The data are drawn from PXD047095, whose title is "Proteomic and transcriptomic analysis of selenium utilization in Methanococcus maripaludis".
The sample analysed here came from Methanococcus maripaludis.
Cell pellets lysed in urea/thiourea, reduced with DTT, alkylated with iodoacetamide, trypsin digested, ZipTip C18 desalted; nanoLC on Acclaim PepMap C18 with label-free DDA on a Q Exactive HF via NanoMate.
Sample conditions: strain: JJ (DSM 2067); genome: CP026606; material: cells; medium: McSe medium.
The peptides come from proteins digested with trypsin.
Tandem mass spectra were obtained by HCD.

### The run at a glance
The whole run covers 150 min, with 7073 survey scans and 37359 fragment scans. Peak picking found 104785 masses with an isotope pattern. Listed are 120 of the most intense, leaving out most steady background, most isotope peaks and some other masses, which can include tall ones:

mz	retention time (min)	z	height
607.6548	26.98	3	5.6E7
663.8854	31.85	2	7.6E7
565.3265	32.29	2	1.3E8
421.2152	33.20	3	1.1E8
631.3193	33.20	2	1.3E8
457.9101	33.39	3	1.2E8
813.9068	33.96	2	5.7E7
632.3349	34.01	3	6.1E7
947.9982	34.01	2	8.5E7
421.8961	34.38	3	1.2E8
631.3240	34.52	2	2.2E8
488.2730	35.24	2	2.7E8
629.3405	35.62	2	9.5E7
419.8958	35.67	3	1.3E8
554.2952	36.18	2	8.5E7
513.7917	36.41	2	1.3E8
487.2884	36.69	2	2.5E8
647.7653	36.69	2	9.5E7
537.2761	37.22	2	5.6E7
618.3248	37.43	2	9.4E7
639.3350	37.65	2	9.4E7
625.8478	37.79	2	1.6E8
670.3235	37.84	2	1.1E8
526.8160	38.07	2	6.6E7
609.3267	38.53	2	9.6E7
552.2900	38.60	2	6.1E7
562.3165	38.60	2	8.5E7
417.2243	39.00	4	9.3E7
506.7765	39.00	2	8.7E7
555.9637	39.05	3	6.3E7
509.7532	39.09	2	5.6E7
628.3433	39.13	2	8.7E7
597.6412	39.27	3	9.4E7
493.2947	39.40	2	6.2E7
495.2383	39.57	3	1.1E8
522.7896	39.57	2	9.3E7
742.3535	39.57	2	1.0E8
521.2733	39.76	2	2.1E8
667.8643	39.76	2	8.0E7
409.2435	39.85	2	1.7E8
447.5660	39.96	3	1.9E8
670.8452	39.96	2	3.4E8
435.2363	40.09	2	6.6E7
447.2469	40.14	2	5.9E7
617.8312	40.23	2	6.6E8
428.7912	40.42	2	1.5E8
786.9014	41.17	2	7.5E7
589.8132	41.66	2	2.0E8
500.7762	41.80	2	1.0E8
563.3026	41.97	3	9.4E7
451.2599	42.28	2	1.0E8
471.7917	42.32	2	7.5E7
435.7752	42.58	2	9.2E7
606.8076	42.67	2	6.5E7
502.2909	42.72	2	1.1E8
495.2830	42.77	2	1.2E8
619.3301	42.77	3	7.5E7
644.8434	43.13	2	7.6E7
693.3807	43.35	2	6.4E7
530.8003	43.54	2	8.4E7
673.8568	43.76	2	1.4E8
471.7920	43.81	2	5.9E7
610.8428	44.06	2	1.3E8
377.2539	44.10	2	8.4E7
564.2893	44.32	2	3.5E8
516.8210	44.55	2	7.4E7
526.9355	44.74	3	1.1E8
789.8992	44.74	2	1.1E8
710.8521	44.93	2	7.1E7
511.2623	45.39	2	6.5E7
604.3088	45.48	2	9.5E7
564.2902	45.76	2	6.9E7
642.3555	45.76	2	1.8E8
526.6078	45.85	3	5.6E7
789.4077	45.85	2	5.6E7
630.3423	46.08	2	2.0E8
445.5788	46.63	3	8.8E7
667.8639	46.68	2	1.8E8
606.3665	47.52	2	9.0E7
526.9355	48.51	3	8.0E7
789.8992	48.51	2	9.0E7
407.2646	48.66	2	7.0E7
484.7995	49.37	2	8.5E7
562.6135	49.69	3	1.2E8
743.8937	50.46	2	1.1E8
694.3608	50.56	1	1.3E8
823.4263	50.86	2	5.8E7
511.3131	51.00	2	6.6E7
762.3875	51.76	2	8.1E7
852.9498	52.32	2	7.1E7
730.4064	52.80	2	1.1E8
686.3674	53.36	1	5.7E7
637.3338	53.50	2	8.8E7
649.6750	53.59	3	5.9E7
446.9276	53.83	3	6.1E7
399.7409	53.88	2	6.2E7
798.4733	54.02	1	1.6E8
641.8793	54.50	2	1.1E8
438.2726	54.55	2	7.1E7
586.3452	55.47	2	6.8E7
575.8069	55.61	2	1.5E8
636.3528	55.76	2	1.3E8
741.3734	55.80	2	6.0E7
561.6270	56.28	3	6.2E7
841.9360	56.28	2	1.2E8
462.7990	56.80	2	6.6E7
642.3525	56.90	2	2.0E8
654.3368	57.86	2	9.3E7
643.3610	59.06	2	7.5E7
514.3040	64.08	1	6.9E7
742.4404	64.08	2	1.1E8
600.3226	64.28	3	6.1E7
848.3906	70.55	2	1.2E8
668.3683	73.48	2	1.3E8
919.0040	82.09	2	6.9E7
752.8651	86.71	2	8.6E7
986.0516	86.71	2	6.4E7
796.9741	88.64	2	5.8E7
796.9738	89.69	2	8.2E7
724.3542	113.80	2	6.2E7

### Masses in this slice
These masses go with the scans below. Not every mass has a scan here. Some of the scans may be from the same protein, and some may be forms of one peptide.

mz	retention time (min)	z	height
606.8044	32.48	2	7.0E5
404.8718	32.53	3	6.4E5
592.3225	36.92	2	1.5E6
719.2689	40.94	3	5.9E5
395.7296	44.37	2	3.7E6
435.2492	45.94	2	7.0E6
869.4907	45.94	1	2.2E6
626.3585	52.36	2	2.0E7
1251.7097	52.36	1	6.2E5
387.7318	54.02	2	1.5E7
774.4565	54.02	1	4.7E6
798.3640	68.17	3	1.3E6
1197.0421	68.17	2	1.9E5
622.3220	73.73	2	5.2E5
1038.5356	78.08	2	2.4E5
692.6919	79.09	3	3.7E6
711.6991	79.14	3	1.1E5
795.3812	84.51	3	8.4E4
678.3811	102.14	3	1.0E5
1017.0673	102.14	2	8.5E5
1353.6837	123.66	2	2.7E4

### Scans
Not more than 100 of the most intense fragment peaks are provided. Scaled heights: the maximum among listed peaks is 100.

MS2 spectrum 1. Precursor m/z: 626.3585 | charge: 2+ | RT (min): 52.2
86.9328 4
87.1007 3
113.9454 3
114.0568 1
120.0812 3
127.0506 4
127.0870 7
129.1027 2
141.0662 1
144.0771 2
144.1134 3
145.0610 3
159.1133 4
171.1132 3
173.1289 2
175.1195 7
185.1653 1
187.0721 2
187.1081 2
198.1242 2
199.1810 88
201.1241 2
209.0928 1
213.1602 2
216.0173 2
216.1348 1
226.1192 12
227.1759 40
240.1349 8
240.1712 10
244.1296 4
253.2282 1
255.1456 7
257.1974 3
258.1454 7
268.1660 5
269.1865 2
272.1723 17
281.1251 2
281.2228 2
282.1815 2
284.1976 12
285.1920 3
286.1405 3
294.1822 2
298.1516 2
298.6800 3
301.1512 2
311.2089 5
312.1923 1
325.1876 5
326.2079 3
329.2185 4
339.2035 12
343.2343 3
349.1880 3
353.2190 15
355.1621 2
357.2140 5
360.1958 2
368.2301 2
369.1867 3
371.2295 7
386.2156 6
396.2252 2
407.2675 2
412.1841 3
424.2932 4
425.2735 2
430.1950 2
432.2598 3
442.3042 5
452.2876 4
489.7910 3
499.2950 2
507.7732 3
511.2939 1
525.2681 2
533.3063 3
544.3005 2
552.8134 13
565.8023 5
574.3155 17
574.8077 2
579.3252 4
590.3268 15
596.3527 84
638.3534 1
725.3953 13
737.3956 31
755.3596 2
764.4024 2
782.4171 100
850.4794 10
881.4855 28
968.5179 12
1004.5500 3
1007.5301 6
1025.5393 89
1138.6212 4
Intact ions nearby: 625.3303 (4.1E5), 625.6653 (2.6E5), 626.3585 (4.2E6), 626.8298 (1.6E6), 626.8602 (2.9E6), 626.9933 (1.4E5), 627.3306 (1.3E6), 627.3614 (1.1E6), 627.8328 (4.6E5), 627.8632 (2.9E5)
What each peak is: 175.1195: y1 +R, 272.1723: y2 +P, 386.2156: y3 +N, 499.2950: y4 +I, 596.3527: y5 +P, 725.3953: y6 +E, 782.4171: y7 +G, 881.4855: y8 +V, 968.5179: y9 +S, 1025.5393: y10 +G, 1138.6212: y11 +L, 227.1759: b2 +LL, 284.1976: b3 +G, 371.2295: b4 +S, 255.1456: y2-NH3, 369.1867: y3-NH3, 579.3252: y5-NH3, 764.4024: y7-H2O, 1007.5301: y10-H2O, 353.2190: b4-H2O, 452.2876: b5-H2O, 638.3534: b7-H2O, 199.1810: a2, 343.2343: a4, 127.0506: GS-H2O internal, 145.0610: GS internal, 159.1133: SV-CO internal, 171.1132: LG internal, 187.0721: GE internal, 187.1081: SV internal, 226.1192: GSV-H2O internal, 240.1349: LGS-H2O internal, 244.1296: GSV internal, 258.1454: LGS internal, 286.1405: VGE internal, 301.1512: GSVG internal, 325.1876: PIN internal, 357.2140: LGSV internal
Sequence: LLGSVGEPINPR
ID confidence: 99%
Other possibilities: n/a
From: Acetate--CoA ligase (HNP85_001584, A0A7J9S1Q7)

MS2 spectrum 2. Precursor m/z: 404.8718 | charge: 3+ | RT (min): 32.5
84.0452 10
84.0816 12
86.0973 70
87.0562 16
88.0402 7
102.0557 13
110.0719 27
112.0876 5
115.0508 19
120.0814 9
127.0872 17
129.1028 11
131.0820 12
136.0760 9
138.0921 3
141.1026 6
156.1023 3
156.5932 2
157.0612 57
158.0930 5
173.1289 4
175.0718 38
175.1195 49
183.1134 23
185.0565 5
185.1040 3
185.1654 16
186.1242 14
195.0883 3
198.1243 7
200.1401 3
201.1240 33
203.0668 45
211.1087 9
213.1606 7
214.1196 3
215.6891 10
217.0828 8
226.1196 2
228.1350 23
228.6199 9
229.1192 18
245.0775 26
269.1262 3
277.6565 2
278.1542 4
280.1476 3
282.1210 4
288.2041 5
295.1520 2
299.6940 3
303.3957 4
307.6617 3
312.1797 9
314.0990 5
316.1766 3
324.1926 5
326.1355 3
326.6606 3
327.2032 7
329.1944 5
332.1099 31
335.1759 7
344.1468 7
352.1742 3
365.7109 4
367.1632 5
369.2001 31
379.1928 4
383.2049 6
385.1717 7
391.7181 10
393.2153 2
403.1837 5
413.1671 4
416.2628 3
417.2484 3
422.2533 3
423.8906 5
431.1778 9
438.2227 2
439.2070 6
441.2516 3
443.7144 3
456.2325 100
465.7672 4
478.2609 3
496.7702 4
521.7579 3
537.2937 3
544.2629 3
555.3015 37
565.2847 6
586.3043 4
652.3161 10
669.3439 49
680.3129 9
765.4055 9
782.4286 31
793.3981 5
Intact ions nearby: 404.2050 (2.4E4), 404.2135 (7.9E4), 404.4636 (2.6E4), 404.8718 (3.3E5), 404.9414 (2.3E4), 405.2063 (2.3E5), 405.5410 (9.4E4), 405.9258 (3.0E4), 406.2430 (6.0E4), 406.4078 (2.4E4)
What each peak is: 175.1195: y1 +R, 312.1797: y2 +H, 156.5932: y2++, 369.2001: y3 +G, 185.1040: y3++, 456.2325: y4 +S, 228.6199: y4++, 555.3015: y5 +V, 278.1542: y5++, 669.3439: y6 +N, 335.1759: y6++, 782.4286: y7 +L, 391.7181: y7++, 441.2516: y8++ +V, 203.0668: b2 +SD, 332.1099: b3 +E, 431.1778: b4 +V, 544.2629: b5 +L, 158.0930: y1-NH3, 295.1520: y2-NH3, 352.1742: y3-NH3, 438.2227: y4-H2O, 439.2070: y4-NH3, 537.2937: y5-H2O, 652.3161: y6-NH3, 326.6606: y6-NH3++, 765.4055: y7-NH3, 383.2049: y7-NH3++, 496.7702: y9-H2O++, 185.0565: b2-H2O, 314.0990: b3-H2O, 413.1671: b4-H2O, 175.0718: a2, 403.1837: a4, 185.1654: VL-CO internal, 186.1242: NV-CO internal, 195.0883: GH internal, 200.1401: LN-CO internal, 201.1240: EV-CO internal, 211.1087: EV-H2O internal, 213.1606: VL internal, 214.1196: NV internal, 217.0828: DE-CO internal, 228.1350: LN internal, 229.1192: EV internal, 245.0775: DE internal, 282.1210: SGH internal, 326.1355: DEV-H2O internal, 327.2032: VLN internal, 344.1468: DEV internal, 84.0452: Imm-E-H2O, 86.0973: Imm-L/I, 87.0562: Imm-N, 88.0402: Imm-D, 102.0557: Imm-E, 110.0719: Imm-H, 112.0876: Imm-R-NH3
Sequence: SDEVLNVSGHR
ID confidence: 99%
Other possibilities: n/a
From: Acetate--CoA ligase (HNP85_001584, A0A7J9S1Q7)

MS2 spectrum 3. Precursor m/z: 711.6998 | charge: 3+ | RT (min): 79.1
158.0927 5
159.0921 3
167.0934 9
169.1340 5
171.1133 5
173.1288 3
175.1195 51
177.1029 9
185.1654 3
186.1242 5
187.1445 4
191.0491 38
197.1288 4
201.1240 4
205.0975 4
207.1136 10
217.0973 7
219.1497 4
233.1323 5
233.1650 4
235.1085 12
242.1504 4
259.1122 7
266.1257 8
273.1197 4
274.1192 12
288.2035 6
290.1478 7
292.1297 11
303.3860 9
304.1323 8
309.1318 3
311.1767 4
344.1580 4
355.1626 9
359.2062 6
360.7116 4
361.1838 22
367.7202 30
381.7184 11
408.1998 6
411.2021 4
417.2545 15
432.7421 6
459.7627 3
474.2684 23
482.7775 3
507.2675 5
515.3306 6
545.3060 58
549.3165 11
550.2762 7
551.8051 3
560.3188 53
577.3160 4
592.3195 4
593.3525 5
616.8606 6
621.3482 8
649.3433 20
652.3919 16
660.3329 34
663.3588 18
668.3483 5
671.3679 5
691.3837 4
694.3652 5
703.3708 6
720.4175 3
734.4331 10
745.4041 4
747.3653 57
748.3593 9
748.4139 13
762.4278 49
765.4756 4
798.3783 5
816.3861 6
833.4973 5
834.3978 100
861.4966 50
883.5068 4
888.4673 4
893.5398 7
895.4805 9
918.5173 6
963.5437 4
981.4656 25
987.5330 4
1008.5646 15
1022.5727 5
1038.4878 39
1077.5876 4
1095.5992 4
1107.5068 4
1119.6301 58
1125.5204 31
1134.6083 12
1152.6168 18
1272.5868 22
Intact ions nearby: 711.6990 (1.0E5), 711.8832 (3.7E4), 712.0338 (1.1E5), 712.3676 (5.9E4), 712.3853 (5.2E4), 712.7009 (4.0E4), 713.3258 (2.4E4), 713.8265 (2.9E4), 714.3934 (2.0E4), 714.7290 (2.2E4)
What each peak is: 175.1195: y1 +R, 290.1478: y2 +D, 361.1838: y3 +A, 474.2684: y4 +L, 545.3060: y5 +A, 660.3329: y6 +D, 747.3653: y7 +S, 834.3978: y8 +S, 981.4656: y9 +F, 1038.4878: y10 +G, 1125.5204: y11 +S, 1272.5868: y12 +F, 171.1133: b2 +IG, 242.1504: b3 +A, 549.3165: b5 +IH[+57.0215], 663.3588: b6 +N, 762.4278: b7 +V, 381.7184: b7++, 861.4966: b8 +V, 1008.5646: b9 +F, 1095.5992: b10 +S, 1152.6168: b11 +G, 158.0927: y1-NH3, 273.1197: y2-NH3, 344.1580: y3-NH3, 816.3861: y8-H2O, 1107.5068: y11-H2O, 745.4041: b7-NH3, 1077.5876: b10-H2O, 1134.6083: b11-H2O, 734.4331: a7, 833.4973: a8, 177.1029: GF-CO internal, 205.0975: GF internal, 207.1136: FS-CO internal, 217.0973: FS-H2O internal, 235.1085: FS internal, 274.1192: FSG-H2O internal, 292.1297: FSG internal, 309.1318: H[+57.0215]N internal, 408.1998: H[+57.0215]NV internal, 507.2675: H[+57.0215]NVV internal
Sequence: IGAIH[+57.0215]NVVFSGFSSDALADR
ID confidence: 75%
Other possibilities: n/a
From: Acetate--CoA ligase (HNP85_001584, A0A7J9S1Q7), if the peptide is right

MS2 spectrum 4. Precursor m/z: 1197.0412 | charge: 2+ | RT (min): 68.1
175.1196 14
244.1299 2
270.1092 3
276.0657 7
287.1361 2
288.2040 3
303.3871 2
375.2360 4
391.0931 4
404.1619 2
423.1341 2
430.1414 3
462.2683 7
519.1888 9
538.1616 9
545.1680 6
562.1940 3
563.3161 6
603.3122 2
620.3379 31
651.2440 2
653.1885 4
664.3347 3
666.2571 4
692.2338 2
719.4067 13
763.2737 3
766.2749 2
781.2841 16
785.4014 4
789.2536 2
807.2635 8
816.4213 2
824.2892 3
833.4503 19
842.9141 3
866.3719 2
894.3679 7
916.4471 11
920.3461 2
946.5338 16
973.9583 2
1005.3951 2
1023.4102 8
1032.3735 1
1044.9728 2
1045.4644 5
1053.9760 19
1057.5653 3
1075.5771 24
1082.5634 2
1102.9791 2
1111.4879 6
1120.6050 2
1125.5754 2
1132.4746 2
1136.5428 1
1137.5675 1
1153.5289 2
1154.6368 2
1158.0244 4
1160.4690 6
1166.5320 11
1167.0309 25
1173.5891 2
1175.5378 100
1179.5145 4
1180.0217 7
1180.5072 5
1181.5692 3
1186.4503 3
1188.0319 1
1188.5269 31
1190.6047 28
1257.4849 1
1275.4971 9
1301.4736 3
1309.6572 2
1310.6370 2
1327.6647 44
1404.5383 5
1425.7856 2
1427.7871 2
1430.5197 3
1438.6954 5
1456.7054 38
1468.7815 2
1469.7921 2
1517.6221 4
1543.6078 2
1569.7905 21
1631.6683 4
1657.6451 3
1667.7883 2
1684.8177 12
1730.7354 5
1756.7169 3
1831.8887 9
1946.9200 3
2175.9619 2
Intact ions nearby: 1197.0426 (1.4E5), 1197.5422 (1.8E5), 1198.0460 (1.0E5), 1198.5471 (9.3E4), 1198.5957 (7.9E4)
What each peak is: 175.1196: y1 +R, 288.2040: y2 +I, 375.2360: y3 +S, 462.2683: y4 +S, 563.3161: y5 +T, 620.3379: y6 +G, 719.4067: y7 +V, 833.4503: y8 +N, 946.5338: y9 +L, 1075.5771: y10 +E, 1190.6047: y11 +D, 1327.6647: y12 +H, 664.3347: y12++, 1456.7054: y13 +E, 1569.7905: y14 +I, 785.4014: y14++, 1684.8177: y15 +D, 842.9141: y15++, 1831.8887: y16 +F, 916.4471: y16++, 1946.9200: y17 +D, 973.9583: y17++, 1053.9760: y18++ +C[+57.0215], 1111.4879: y19++ +D, 287.1361: b2 +[+43.0058]-KD, 562.1940: b4 +C[+57.0215]D, 824.2892: b6 +FD, 603.3122: y6-NH3, 816.4213: y8-NH3, 1057.5653: y10-H2O, 1309.6572: y12-H2O, 1310.6370: y12-NH3, 1438.6954: y13-H2O, 1667.7883: y15-NH3, 1044.9728: y18-H2O++, 1045.4644: y18-NH3++, 1102.9791: y19-NH3++, 270.1092: b2-NH3, 430.1414: b3-NH3, 545.1680: b4-NH3, 692.2338: b5-NH3, 807.2635: b6-NH3, 920.3461: b7-NH3, 1186.4503: b9-NH3, 1301.4736: b10-NH3, 651.2440: b10-NH3++, 1430.5197: b11-NH3, 1543.6078: b12-NH3, 1657.6451: b13-NH3, 1756.7169: b14-NH3, 1188.0319: precursor-H2O++, 1188.5269: precursor-NH3++, 276.0657: DC[+57.0215] internal, 391.0931: DC[+57.0215]D internal, 423.1341: C[+57.0215]DF internal, 538.1616: DC[+57.0215]DF internal
Sequence: [+43.0058]-KDC[+57.0215]DFDIEHDELNVGTSSIR
ID confidence: 85%
Other possibilities: n/a
From: Hydroxymethylbilane synthase (HNP85_000573, A0A8T4H2I5)

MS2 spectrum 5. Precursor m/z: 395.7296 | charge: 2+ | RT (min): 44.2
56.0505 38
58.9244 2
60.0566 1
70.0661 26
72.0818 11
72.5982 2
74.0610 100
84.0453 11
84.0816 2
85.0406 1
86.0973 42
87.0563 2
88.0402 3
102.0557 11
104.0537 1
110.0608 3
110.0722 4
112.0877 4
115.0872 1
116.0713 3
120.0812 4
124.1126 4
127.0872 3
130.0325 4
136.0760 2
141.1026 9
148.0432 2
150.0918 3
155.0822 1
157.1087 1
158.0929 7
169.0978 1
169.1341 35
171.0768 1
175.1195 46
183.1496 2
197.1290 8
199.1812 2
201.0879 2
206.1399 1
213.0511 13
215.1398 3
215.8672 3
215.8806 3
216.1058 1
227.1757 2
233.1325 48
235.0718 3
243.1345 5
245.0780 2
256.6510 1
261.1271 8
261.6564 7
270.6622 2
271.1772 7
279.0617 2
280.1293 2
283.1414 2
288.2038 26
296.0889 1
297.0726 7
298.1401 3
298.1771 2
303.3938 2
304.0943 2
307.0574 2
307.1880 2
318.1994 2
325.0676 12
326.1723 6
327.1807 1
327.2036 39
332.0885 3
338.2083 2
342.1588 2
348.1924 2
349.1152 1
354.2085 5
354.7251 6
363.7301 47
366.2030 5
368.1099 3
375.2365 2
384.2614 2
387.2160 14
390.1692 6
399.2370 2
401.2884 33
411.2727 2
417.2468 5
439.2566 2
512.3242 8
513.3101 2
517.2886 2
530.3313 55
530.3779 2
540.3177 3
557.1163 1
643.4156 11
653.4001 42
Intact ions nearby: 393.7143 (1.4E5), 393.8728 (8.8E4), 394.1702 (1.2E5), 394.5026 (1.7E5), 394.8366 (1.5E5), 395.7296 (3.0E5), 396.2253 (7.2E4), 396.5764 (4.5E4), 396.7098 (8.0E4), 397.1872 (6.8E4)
What each peak is: none made
Sequence: unassigned

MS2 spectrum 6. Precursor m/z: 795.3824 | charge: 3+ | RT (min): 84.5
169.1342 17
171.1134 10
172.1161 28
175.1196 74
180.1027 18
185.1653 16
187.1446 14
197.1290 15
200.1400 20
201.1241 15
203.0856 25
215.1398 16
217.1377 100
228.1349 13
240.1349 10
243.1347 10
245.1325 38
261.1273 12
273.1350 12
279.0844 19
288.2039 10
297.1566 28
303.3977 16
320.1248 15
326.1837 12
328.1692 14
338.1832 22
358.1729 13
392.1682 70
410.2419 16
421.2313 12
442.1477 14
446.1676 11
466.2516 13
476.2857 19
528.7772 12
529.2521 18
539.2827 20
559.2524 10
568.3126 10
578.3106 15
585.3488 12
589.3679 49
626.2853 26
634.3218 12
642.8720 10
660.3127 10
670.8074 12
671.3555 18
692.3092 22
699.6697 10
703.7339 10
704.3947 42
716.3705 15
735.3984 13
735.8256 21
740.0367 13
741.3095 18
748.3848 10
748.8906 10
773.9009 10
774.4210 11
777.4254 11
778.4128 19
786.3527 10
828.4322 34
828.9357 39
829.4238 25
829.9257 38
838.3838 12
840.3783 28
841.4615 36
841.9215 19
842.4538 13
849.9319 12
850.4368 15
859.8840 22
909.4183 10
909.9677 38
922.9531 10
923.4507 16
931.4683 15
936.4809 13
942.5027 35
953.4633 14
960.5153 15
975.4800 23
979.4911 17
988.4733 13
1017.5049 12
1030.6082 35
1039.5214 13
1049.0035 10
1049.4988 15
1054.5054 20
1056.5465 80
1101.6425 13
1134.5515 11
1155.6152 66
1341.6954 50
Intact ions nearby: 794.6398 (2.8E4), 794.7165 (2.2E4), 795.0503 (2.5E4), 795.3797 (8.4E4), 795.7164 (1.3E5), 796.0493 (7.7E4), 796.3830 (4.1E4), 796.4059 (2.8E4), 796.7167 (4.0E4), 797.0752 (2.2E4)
What each peak is: 175.1196: y1 +R, 288.2039: y2 +L, 476.2857: y4 +ST, 589.3679: y5 +L, 704.3947: y6 +D, 841.4615: y7 +H, 421.2313: y7++, 942.5027: y8 +T, 1056.5465: y9 +N, 528.7772: y9++, 1155.6152: y10 +V, 578.3106: y10++, 1341.6954: y11 +W, 671.3555: y11++, 849.9319: y14++ +GEK[+43.0058], 931.4683: y15++ +Y, 245.1325: b2 +ML, 392.1682: b3 +M[+15.9949], 1039.5214: y9-NH3, 748.3848: y12-NH3++, 922.9531: y15-NH3++, 988.4733: y16-NH3++, 328.1692: b3-CH4SO, 217.1377: a2, 358.1729: GEK[+43.0058] internal, 442.1477: M[+15.9949]MY internal, 748.8906: y12-NH3++ iso1, 850.4368: y14++ iso1, 923.4507: y15-NH3++ iso1
Sequence: MLM[+15.9949]MYGEK[+43.0058]WVNTHDLSTLR
ID confidence: 40%
Other possibilities: M[+15.9949]LMMYGEK[+43.0058]WVNTHDLSTLR (25%)
These differ only in where the modification sits.
From: Acetate--CoA ligase (HNP85_001584, A0A7J9S1Q7), if the peptide is right

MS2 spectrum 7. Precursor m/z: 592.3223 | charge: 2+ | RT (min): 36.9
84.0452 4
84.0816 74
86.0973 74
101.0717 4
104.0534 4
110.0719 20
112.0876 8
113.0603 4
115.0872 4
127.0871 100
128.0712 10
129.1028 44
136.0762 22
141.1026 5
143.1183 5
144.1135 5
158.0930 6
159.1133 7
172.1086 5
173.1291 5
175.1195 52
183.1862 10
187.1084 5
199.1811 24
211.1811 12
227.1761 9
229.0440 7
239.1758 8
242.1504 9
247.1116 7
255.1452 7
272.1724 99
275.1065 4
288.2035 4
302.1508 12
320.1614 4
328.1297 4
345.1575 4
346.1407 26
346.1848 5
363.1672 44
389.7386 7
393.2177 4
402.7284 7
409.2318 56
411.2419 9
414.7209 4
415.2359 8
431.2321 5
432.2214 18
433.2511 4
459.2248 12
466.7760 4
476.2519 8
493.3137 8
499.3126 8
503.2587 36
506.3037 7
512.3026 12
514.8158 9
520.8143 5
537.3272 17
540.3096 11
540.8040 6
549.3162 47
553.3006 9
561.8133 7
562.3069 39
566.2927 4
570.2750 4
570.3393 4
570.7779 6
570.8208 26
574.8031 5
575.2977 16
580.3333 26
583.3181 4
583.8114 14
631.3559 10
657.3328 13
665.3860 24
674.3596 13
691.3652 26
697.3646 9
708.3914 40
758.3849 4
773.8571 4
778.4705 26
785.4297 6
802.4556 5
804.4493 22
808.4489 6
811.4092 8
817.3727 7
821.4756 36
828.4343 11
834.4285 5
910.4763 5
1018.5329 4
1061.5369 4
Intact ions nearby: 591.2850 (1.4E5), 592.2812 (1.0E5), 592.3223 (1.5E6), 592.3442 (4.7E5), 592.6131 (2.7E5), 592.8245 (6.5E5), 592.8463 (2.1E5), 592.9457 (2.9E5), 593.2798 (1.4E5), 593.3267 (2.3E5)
What each peak is: none made
Sequence: unidentified

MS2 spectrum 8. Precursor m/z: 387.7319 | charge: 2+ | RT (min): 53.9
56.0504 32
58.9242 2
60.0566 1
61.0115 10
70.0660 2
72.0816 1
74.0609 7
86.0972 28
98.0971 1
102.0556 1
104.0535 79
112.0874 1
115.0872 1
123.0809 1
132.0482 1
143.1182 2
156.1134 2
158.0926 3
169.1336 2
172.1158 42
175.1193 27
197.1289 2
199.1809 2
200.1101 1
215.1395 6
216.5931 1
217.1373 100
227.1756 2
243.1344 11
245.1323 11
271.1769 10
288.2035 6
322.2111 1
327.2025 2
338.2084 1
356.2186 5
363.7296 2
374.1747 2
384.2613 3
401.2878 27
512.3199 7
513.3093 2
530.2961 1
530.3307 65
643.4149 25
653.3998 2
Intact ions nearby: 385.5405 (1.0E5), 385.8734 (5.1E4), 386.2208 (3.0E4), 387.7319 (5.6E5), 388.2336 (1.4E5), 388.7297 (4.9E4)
What each peak is: 175.1193: y1 +R, 288.2035: y2 +L, 401.2878: y3 +L, 530.3307: y4 +E, 158.0926: y1-NH3, 271.1769: y2-NH3, 384.2613: y3-NH3, 512.3199: y4-H2O, 513.3093: y4-NH3, 338.2084: ELL-H2O internal, 356.2186: ELL internal, 72.0816: Imm-V, 86.0972: Imm-L/I, 102.0556: Imm-E, 112.0874: Imm-R-NH3
Sequence: SGVELLR at M+1
ID confidence: 85%
Other possibilities: n/a

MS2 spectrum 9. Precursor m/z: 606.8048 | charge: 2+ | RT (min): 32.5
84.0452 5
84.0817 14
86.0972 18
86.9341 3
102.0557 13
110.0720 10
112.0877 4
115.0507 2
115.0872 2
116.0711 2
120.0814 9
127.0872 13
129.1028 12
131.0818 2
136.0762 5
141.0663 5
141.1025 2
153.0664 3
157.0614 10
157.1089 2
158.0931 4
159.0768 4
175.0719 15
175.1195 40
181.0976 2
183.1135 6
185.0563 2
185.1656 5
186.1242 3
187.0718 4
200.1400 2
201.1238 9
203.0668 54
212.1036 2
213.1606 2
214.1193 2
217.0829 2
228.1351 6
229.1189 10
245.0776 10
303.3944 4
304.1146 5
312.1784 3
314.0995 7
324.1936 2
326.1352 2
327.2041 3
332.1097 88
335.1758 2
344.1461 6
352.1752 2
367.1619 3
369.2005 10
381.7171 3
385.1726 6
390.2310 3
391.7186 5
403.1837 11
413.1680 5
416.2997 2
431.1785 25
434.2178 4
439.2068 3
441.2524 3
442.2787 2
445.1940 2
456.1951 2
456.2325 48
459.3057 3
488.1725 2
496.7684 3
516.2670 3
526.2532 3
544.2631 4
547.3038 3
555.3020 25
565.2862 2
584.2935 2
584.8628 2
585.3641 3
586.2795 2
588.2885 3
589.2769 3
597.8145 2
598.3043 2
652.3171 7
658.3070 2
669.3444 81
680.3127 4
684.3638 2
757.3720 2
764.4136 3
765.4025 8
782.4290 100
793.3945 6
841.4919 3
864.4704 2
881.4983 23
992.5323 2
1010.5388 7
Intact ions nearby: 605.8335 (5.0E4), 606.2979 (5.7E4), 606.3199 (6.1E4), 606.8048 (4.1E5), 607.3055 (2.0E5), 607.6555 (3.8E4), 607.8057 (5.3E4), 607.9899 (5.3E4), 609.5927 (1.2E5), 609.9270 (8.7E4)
Same neutral mass as scan 2, at another charge and at about the same time. The peaks in common include scan 2's y3, y4, y5, y6, y6++, y7, y7++ and y8++.
What each peak is: 175.1195: y1 +R, 312.1784: y2 +H, 369.2005: y3 +G, 456.2325: y4 +S, 555.3020: y5 +V, 669.3444: y6 +N, 335.1758: y6++, 782.4290: y7 +L, 391.7186: y7++, 881.4983: y8 +V, 441.2524: y8++, 1010.5388: y9 +E, 203.0668: b2 +SD, 332.1097: b3 +E, 431.1785: b4 +V, 544.2631: b5 +L, 658.3070: b6 +N, 757.3720: b7 +V, 157.1089: y1-H2O, 158.0931: y1-NH3, 352.1752: y3-NH3, 439.2068: y4-NH3, 652.3171: y6-NH3, 764.4136: y7-H2O, 765.4025: y7-NH3, 864.4704: y8-NH3, 992.5323: y9-H2O, 496.7684: y9-H2O++, 185.0563: b2-H2O, 314.0995: b3-H2O, 413.1680: b4-H2O, 526.2532: b5-H2O, 175.0719: a2, 304.1146: a3, 403.1837: a4, 516.2670: a5, 185.1656: VL-CO internal, 186.1242: NV-CO internal, 200.1400: LN-CO internal, 201.1238: EV-CO internal, 213.1606: VL internal, 214.1193: NV internal, 217.0829: DE-CO internal, 228.1351: LN internal, 229.1189: EV internal, 245.0776: DE internal, 326.1352: DEV-H2O internal, 327.2041: VLN internal, 344.1461: DEV internal, 84.0452: Imm-E-H2O, 86.0972: Imm-L/I, 102.0557: Imm-E, 110.0720: Imm-H, 112.0877: Imm-R-NH3
Sequence: SDEVLNVSGHR
ID confidence: 99%
Other possibilities: n/a
From: Acetate--CoA ligase (HNP85_001584, A0A7J9S1Q7)

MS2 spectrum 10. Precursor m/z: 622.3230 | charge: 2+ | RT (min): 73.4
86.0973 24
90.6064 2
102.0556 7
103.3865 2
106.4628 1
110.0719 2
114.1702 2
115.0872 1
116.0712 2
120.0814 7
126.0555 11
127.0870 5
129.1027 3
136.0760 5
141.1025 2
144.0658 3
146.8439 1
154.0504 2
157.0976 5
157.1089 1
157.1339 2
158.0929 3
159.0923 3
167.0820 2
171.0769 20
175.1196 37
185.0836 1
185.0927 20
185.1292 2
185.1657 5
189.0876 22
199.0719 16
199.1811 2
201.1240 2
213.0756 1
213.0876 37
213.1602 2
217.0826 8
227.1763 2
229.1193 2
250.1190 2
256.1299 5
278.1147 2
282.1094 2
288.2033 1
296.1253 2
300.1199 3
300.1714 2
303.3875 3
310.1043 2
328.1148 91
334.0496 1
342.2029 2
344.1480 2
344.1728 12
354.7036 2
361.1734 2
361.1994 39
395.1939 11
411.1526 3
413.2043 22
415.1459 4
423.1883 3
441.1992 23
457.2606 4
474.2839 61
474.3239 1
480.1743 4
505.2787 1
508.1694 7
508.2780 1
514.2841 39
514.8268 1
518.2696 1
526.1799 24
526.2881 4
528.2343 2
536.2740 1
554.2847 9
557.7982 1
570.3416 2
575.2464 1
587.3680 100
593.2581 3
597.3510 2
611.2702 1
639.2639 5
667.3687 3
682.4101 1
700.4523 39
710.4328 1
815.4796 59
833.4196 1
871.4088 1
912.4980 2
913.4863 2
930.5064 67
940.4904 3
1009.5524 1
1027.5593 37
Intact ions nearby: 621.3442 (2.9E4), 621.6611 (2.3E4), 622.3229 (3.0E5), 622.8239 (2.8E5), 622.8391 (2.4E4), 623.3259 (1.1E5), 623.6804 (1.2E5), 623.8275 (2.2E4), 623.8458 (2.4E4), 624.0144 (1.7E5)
What each peak is: 175.1196: y1 +R, 361.1994: y2 +W, 474.2839: y3 +I, 587.3680: y4 +I, 700.4523: y5 +I, 815.4796: y6 +D, 930.5064: y7 +D, 1027.5593: y8 +P, 514.2841: y8++, 557.7982: y9++ +S, 217.0826: b2 +ES, 157.1089: y1-H2O, 158.0929: y1-NH3, 344.1728: y2-NH3, 457.2606: y3-NH3, 570.3416: y4-NH3, 912.4980: y7-H2O, 913.4863: y7-NH3, 1009.5524: y8-H2O, 505.2787: y8-H2O++, 199.0719: b2-H2O, 296.1253: b3-H2O, 411.1526: b4-H2O, 526.1799: b5-H2O, 639.2639: b6-H2O, 102.0556: a1, 189.0876: a2, 157.0976: SP-CO internal, 167.0820: SP-H2O internal, 185.0927: SP internal, 199.1811: II-CO internal, 201.1240: DI-CO internal, 213.0876: PD internal, 227.1763: II internal, 229.1193: DI internal, 282.1094: SPD-H2O internal, 300.1199: SPD internal, 300.1714: IW internal, 328.1148: PDD internal, 342.2029: DII internal, 344.1480: DDI internal, 415.1459: SPDD internal, 441.1992: PDDI internal, 554.2847: PDDII internal, 667.3687: PDDIII internal, 86.0973: Imm-L/I, 159.0923: Imm-W
Sequence: ESPDDIIIWR
ID confidence: 99%
Other possibilities: n/a
From: Hydroxymethylbilane synthase (HNP85_000573, A0A8T4H2I5)

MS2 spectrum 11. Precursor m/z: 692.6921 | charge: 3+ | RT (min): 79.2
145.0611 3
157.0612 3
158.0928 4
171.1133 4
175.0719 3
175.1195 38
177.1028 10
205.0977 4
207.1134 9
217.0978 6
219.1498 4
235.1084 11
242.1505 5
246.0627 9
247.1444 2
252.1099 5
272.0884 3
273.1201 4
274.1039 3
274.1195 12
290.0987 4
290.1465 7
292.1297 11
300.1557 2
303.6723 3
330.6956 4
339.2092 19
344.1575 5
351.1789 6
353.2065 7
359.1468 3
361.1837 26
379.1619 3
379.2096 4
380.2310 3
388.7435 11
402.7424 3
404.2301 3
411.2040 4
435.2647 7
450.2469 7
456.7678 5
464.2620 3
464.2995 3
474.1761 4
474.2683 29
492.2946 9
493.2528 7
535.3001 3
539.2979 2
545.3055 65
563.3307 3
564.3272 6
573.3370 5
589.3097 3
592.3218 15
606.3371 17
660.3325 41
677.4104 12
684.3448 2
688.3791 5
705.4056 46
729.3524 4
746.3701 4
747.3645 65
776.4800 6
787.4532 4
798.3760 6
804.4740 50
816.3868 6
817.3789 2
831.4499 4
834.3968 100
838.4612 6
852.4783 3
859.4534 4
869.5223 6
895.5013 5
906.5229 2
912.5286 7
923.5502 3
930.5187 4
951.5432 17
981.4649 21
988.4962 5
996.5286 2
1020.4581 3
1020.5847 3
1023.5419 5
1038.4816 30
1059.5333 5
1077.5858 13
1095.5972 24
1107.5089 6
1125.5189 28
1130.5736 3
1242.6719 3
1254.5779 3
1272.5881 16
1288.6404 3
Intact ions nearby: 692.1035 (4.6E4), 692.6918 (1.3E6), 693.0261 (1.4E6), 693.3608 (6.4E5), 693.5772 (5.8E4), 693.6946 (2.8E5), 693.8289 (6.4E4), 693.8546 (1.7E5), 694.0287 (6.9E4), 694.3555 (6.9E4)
What each peak is: 175.1195: y1 +R, 290.1465: y2 +D, 361.1837: y3 +A, 474.2683: y4 +L, 545.3055: y5 +A, 660.3325: y6 +D, 747.3645: y7 +S, 834.3968: y8 +S, 981.4649: y9 +F, 1038.4816: y10 +G, 1125.5189: y11 +S, 1272.5881: y12 +F, 171.1133: b2 +IG, 242.1505: b3 +A, 492.2946: b5 +IH, 606.3371: b6 +N, 303.6723: b6++, 705.4056: b7 +V, 353.2065: b7++, 804.4740: b8 +V, 402.7424: b8++, 951.5432: b9 +F, 1095.5972: b11 +SG, 1242.6719: b12 +F, 158.0928: y1-NH3, 273.1201: y2-NH3, 344.1575: y3-NH3, 729.3524: y7-H2O, 816.3868: y8-H2O, 1107.5089: y11-H2O, 1254.5779: y12-H2O, 589.3097: b6-NH3, 688.3791: b7-NH3, 787.4532: b8-NH3, 1077.5858: b11-H2O, 539.2979: b11-H2O++, 464.2995: a5, 677.4104: a7, 776.4800: a8, 923.5502: a9, 145.0611: SG internal, 157.0612: SS-H2O internal, 175.0719: SS internal, 177.1028: GF-CO internal, 205.0977: GF internal, 207.1134: FS-CO internal, 217.0978: FS-H2O internal, 219.1498: VF-CO internal, 235.1084: FS internal, 247.1444: VF internal, 252.1099: HN internal, 272.0884: SSD-H2O internal, 274.1039: SDA internal, 274.1195: FSG-H2O internal, 290.0987: SSD internal, 292.1297: FSG internal, 300.1557: DAL internal, 351.1789: HNV internal, 379.1619: SGFS internal, 379.2096: GAIH internal, 450.2469: HNVV internal, 464.2620: IHNV internal
Sequence: IGAIHNVVFSGFSSDALADR
ID confidence: 99%
Other possibilities: n/a
From: Acetate--CoA ligase (HNP85_001584, A0A7J9S1Q7)

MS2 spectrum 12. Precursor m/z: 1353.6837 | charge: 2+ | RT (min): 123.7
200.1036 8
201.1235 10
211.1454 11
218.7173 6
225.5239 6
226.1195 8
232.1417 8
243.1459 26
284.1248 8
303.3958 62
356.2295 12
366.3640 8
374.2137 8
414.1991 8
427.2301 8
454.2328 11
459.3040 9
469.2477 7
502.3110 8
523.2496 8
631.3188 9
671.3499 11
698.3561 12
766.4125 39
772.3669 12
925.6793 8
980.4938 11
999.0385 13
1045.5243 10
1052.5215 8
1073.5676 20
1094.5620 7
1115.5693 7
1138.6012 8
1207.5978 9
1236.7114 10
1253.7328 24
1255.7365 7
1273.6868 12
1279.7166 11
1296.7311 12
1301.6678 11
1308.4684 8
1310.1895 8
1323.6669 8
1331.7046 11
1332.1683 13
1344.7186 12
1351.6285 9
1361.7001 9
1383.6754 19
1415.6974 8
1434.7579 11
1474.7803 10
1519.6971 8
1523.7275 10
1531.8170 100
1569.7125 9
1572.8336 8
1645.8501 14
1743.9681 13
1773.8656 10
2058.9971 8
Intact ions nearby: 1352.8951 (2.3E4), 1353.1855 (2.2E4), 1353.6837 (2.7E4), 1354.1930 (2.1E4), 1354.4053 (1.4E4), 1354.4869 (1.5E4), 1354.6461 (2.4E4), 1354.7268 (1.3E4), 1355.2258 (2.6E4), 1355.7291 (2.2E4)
What each peak is: none made
Sequence: unidentified

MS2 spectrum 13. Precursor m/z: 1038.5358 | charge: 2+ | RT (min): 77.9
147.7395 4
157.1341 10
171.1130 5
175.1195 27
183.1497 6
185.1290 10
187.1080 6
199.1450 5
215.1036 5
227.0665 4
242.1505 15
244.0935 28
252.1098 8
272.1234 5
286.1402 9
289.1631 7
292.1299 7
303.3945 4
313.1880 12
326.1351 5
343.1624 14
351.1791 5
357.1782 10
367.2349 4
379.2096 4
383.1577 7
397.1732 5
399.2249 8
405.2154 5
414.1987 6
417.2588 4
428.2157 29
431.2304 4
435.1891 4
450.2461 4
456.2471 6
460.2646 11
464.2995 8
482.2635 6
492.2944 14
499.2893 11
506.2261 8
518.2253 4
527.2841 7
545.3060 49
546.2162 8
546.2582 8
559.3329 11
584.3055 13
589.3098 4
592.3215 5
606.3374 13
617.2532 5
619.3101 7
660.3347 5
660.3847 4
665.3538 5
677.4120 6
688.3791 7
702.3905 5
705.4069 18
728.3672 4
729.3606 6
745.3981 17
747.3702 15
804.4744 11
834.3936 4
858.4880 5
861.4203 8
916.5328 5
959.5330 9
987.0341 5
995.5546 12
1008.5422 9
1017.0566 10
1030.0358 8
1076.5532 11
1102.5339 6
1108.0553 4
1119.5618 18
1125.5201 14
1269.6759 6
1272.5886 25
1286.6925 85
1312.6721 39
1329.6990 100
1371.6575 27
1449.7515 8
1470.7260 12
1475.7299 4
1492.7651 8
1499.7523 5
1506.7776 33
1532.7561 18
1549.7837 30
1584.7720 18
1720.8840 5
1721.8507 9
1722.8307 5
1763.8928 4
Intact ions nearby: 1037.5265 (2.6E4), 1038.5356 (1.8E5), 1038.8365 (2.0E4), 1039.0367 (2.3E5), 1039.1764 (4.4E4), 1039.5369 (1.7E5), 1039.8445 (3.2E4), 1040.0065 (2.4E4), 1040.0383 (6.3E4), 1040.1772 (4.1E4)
Same neutral mass as scan 11, in a different charge state. Shared peaks include that scan's b8, y1, y5, y6, y7, y8, y11 and y12.
What each peak is: 175.1195: y1 +R, 545.3060: y5, 660.3347: y6 +D, 747.3702: y7 +S, 834.3936: y8 +S, 1125.5201: y11 +SGF, 1272.5886: y12 +F, 1371.6575: y13 +V, 1470.7260: y14 +V, 1584.7720: y15 +N, 861.4203: y16++ +H, 171.1130: b2 +IG, 242.1505: b3 +A, 492.2944: b5 +IH, 606.3374: b6 +N, 705.4069: b7 +V, 804.4744: b8 +V, 1329.6990: b13, 665.3538: b13++, 729.3606: y7-H2O, 589.3098: b6-NH3, 688.3791: b7-NH3, 1312.6721: b13-NH3, 464.2995: a5, 677.4120: a7, 292.1299: FSG internal, 313.1880: NVV internal, 351.1791: HNV internal, 379.2096: GAIH internal, 450.2461: HNVV internal
Sequence: IGAIHNVVFSGFSSDALADR
ID confidence: 99%
Other possibilities: n/a
From: Acetate--CoA ligase (HNP85_001584, A0A7J9S1Q7)

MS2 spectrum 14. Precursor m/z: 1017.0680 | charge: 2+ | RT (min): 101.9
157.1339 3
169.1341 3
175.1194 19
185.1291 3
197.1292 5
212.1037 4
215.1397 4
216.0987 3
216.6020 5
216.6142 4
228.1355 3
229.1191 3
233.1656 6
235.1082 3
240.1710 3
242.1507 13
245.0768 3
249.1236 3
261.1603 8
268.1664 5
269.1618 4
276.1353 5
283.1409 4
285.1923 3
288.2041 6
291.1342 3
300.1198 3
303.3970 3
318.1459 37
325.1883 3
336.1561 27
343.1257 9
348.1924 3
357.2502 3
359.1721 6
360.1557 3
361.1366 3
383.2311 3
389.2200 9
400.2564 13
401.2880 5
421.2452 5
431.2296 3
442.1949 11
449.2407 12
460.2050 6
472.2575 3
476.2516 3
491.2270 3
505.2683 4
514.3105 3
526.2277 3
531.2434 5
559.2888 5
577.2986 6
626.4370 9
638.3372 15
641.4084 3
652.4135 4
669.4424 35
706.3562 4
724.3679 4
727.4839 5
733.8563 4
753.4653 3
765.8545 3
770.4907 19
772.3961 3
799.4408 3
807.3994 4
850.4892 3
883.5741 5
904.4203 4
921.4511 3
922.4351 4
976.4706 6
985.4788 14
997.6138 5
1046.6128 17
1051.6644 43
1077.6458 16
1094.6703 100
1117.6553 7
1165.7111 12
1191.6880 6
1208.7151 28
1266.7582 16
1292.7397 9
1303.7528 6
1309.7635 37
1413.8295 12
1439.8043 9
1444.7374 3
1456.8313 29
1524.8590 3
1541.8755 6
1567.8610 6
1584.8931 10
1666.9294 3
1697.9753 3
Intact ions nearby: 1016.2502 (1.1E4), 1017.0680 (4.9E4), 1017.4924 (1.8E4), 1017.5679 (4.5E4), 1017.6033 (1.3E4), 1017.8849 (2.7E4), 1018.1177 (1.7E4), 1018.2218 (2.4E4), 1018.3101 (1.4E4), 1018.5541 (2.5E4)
What each peak is: 175.1194: y1 +R, 288.2041: y2 +L, 401.2880: y3 +L, 669.4424: y5 +PK[+43.0058], 770.4907: y6 +T, 883.5741: y7 +L, 997.6138: y8 +N, 1094.6703: y9 +P, 1208.7151: y10 +N, 1309.7635: y11 +T, 1456.8313: y12 +F, 1584.8931: y13 +Q, 1697.9753: y14 +L, 336.1561: b3 +TSF, 449.2407: b4 +L, 577.2986: b5 +Q, 724.3679: b6 +F, 652.4135: y5-NH3, 753.4653: y6-NH3, 1077.6458: y9-NH3, 1191.6880: y10-NH3, 1292.7397: y11-NH3, 1439.8043: y12-NH3, 1567.8610: y13-NH3, 318.1459: b3-H2O, 431.2296: b4-H2O, 559.2888: b5-H2O, 706.3562: b6-H2O, 807.3994: b7-H2O, 921.4511: b8-H2O, 922.4351: b8-NH3, 421.2452: a4, 197.1292: LT-H2O internal, 212.1037: NP internal, 215.1397: LT internal, 216.0987: TN internal, 228.1355: NL internal, 233.1656: FL-CO internal, 235.1082: SF internal, 242.1507: LQ internal, 249.1236: FT internal, 261.1603: FL internal, 269.1618: PK[+43.0058] internal, 276.1353: QF internal, 285.1923: K[+43.0058]L internal, 325.1883: PNL internal, 348.1924: SFL internal, 389.2200: FLQ internal, 476.2516: SFLQ internal, 491.2270: QFTN internal
Sequence: TSFLQFTNPNLTPK[+43.0058]LLR
ID confidence: 90%
Other possibilities: n/a
From: Hydroxymethylbilane synthase (HNP85_000573, A0A8T4H2I5)

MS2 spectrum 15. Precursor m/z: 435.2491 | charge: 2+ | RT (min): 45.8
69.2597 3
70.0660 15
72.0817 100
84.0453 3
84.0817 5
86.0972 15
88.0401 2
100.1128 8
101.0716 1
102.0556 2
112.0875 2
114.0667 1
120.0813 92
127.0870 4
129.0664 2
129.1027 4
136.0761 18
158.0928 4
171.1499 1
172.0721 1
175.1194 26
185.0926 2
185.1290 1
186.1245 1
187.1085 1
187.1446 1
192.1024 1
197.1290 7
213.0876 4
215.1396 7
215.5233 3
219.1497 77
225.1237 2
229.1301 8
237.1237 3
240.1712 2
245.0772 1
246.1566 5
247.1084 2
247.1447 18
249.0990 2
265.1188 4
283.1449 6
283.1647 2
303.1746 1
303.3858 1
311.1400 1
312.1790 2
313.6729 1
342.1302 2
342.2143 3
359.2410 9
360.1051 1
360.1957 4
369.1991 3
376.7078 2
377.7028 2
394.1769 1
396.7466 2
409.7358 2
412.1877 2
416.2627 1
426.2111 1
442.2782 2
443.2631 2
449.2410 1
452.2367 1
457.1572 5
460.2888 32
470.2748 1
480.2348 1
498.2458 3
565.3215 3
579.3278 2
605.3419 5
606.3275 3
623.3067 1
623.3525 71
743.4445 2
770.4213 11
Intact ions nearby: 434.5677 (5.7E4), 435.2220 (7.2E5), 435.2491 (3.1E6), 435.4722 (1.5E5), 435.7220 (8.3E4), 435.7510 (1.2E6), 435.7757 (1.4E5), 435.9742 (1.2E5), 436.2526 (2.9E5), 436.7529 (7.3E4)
What each peak is: 175.1194: y1 +R, 246.1566: y2 +A, 359.2410: y3 +I, 460.2888: y4 +T, 623.3525: y5 +Y, 312.1790: y5++, 770.4213: y6 +F, 247.1447: b2 +VF, 158.0928: y1-NH3, 342.2143: y3-NH3, 442.2782: y4-H2O, 443.2631: y4-NH3, 605.3419: y5-H2O, 303.1746: y5-H2O++, 376.7078: y6-H2O++, 606.3275: b5-H2O, 219.1497: a2, 185.1290: IA internal, 187.1446: TI-CO internal, 197.1290: TI-H2O internal, 215.1396: TI internal, 237.1237: YT-CO internal, 247.1084: YT-H2O internal, 265.1188: YT internal, 283.1449: FY-CO internal, 311.1400: FY internal, 394.1769: FYT-H2O internal, 412.1877: FYT internal, 449.2410: YTIA internal, 72.0817: Imm-V, 86.0972: Imm-L/I, 112.0875: Imm-R-NH3, 120.0813: Imm-F, 136.0761: Imm-Y
Sequence: VFYTIAR
ID confidence: 99%
Other possibilities: n/a
From: Beta-lysine N(6)-acetyltransferase (ablB, Q6LYX3)

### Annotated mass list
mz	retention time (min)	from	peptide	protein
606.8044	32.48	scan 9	SDEVLNVSGHR	Acetate--CoA ligase (A0A7J9S1Q7)
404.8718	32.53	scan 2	SDEVLNVSGHR	Acetate--CoA ligase (A0A7J9S1Q7)
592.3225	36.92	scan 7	not assigned	-
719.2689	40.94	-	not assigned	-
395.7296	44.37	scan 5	not assigned	-
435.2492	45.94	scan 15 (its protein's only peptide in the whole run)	VFYTIAR	ablB (rests on one peptide)
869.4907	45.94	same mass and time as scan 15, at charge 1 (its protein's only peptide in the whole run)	VFYTIAR	ablB (rests on one peptide)
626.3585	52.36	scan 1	LLGSVGEPINPR	Acetate--CoA ligase (A0A7J9S1Q7)
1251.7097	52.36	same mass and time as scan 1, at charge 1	LLGSVGEPINPR	Acetate--CoA ligase (A0A7J9S1Q7)
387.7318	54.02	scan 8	SGVELLR at M+1	-
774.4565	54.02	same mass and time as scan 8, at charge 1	SGVELLR at M+1	-
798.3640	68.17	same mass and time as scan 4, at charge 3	[+43.0058]-KDC[+57.0215]DFDIEHDELNVGTSSIR	Hydroxymethylbilane synthase (A0A8T4H2I5)
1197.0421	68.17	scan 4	[+43.0058]-KDC[+57.0215]DFDIEHDELNVGTSSIR	Hydroxymethylbilane synthase (A0A8T4H2I5)
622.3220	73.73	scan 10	ESPDDIIIWR	Hydroxymethylbilane synthase (A0A8T4H2I5)
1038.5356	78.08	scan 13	IGAIHNVVFSGFSSDALADR	Acetate--CoA ligase (A0A7J9S1Q7)
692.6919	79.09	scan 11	IGAIHNVVFSGFSSDALADR	Acetate--CoA ligase (A0A7J9S1Q7)
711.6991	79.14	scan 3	IGAIH[+57.0215]NVVFSGFSSDALADR (uncertain)	Acetate--CoA ligase (A0A7J9S1Q7), if the peptide is right
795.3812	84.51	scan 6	MLM[+15.9949]MYGEK[+43.0058]WVNTHDLSTLR (only a guess)	Acetate--CoA ligase (A0A7J9S1Q7), if the peptide is right
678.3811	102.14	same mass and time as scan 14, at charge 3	TSFLQFTNPNLTPK[+43.0058]LLR	Hydroxymethylbilane synthase (A0A8T4H2I5)
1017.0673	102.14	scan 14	TSFLQFTNPNLTPK[+43.0058]LLR	Hydroxymethylbilane synthase (A0A8T4H2I5)
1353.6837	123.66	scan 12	not assigned	-

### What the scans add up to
- Scans 1, 2, 9, 11 and 13: 3 peptides of Acetate--CoA ligase (HNP85_001584, A0A7J9S1Q7). These scans cover residues 140-159, 365-376 and 501-511 of its 636 residues. Scans 3 and 6 may belong here too.
- Scans 4, 10 and 14: 3 peptides of Hydroxymethylbilane synthase (HNP85_000573, A0A8T4H2I5). These scans cover residues 96-125 and 127-143 of its 304 residues.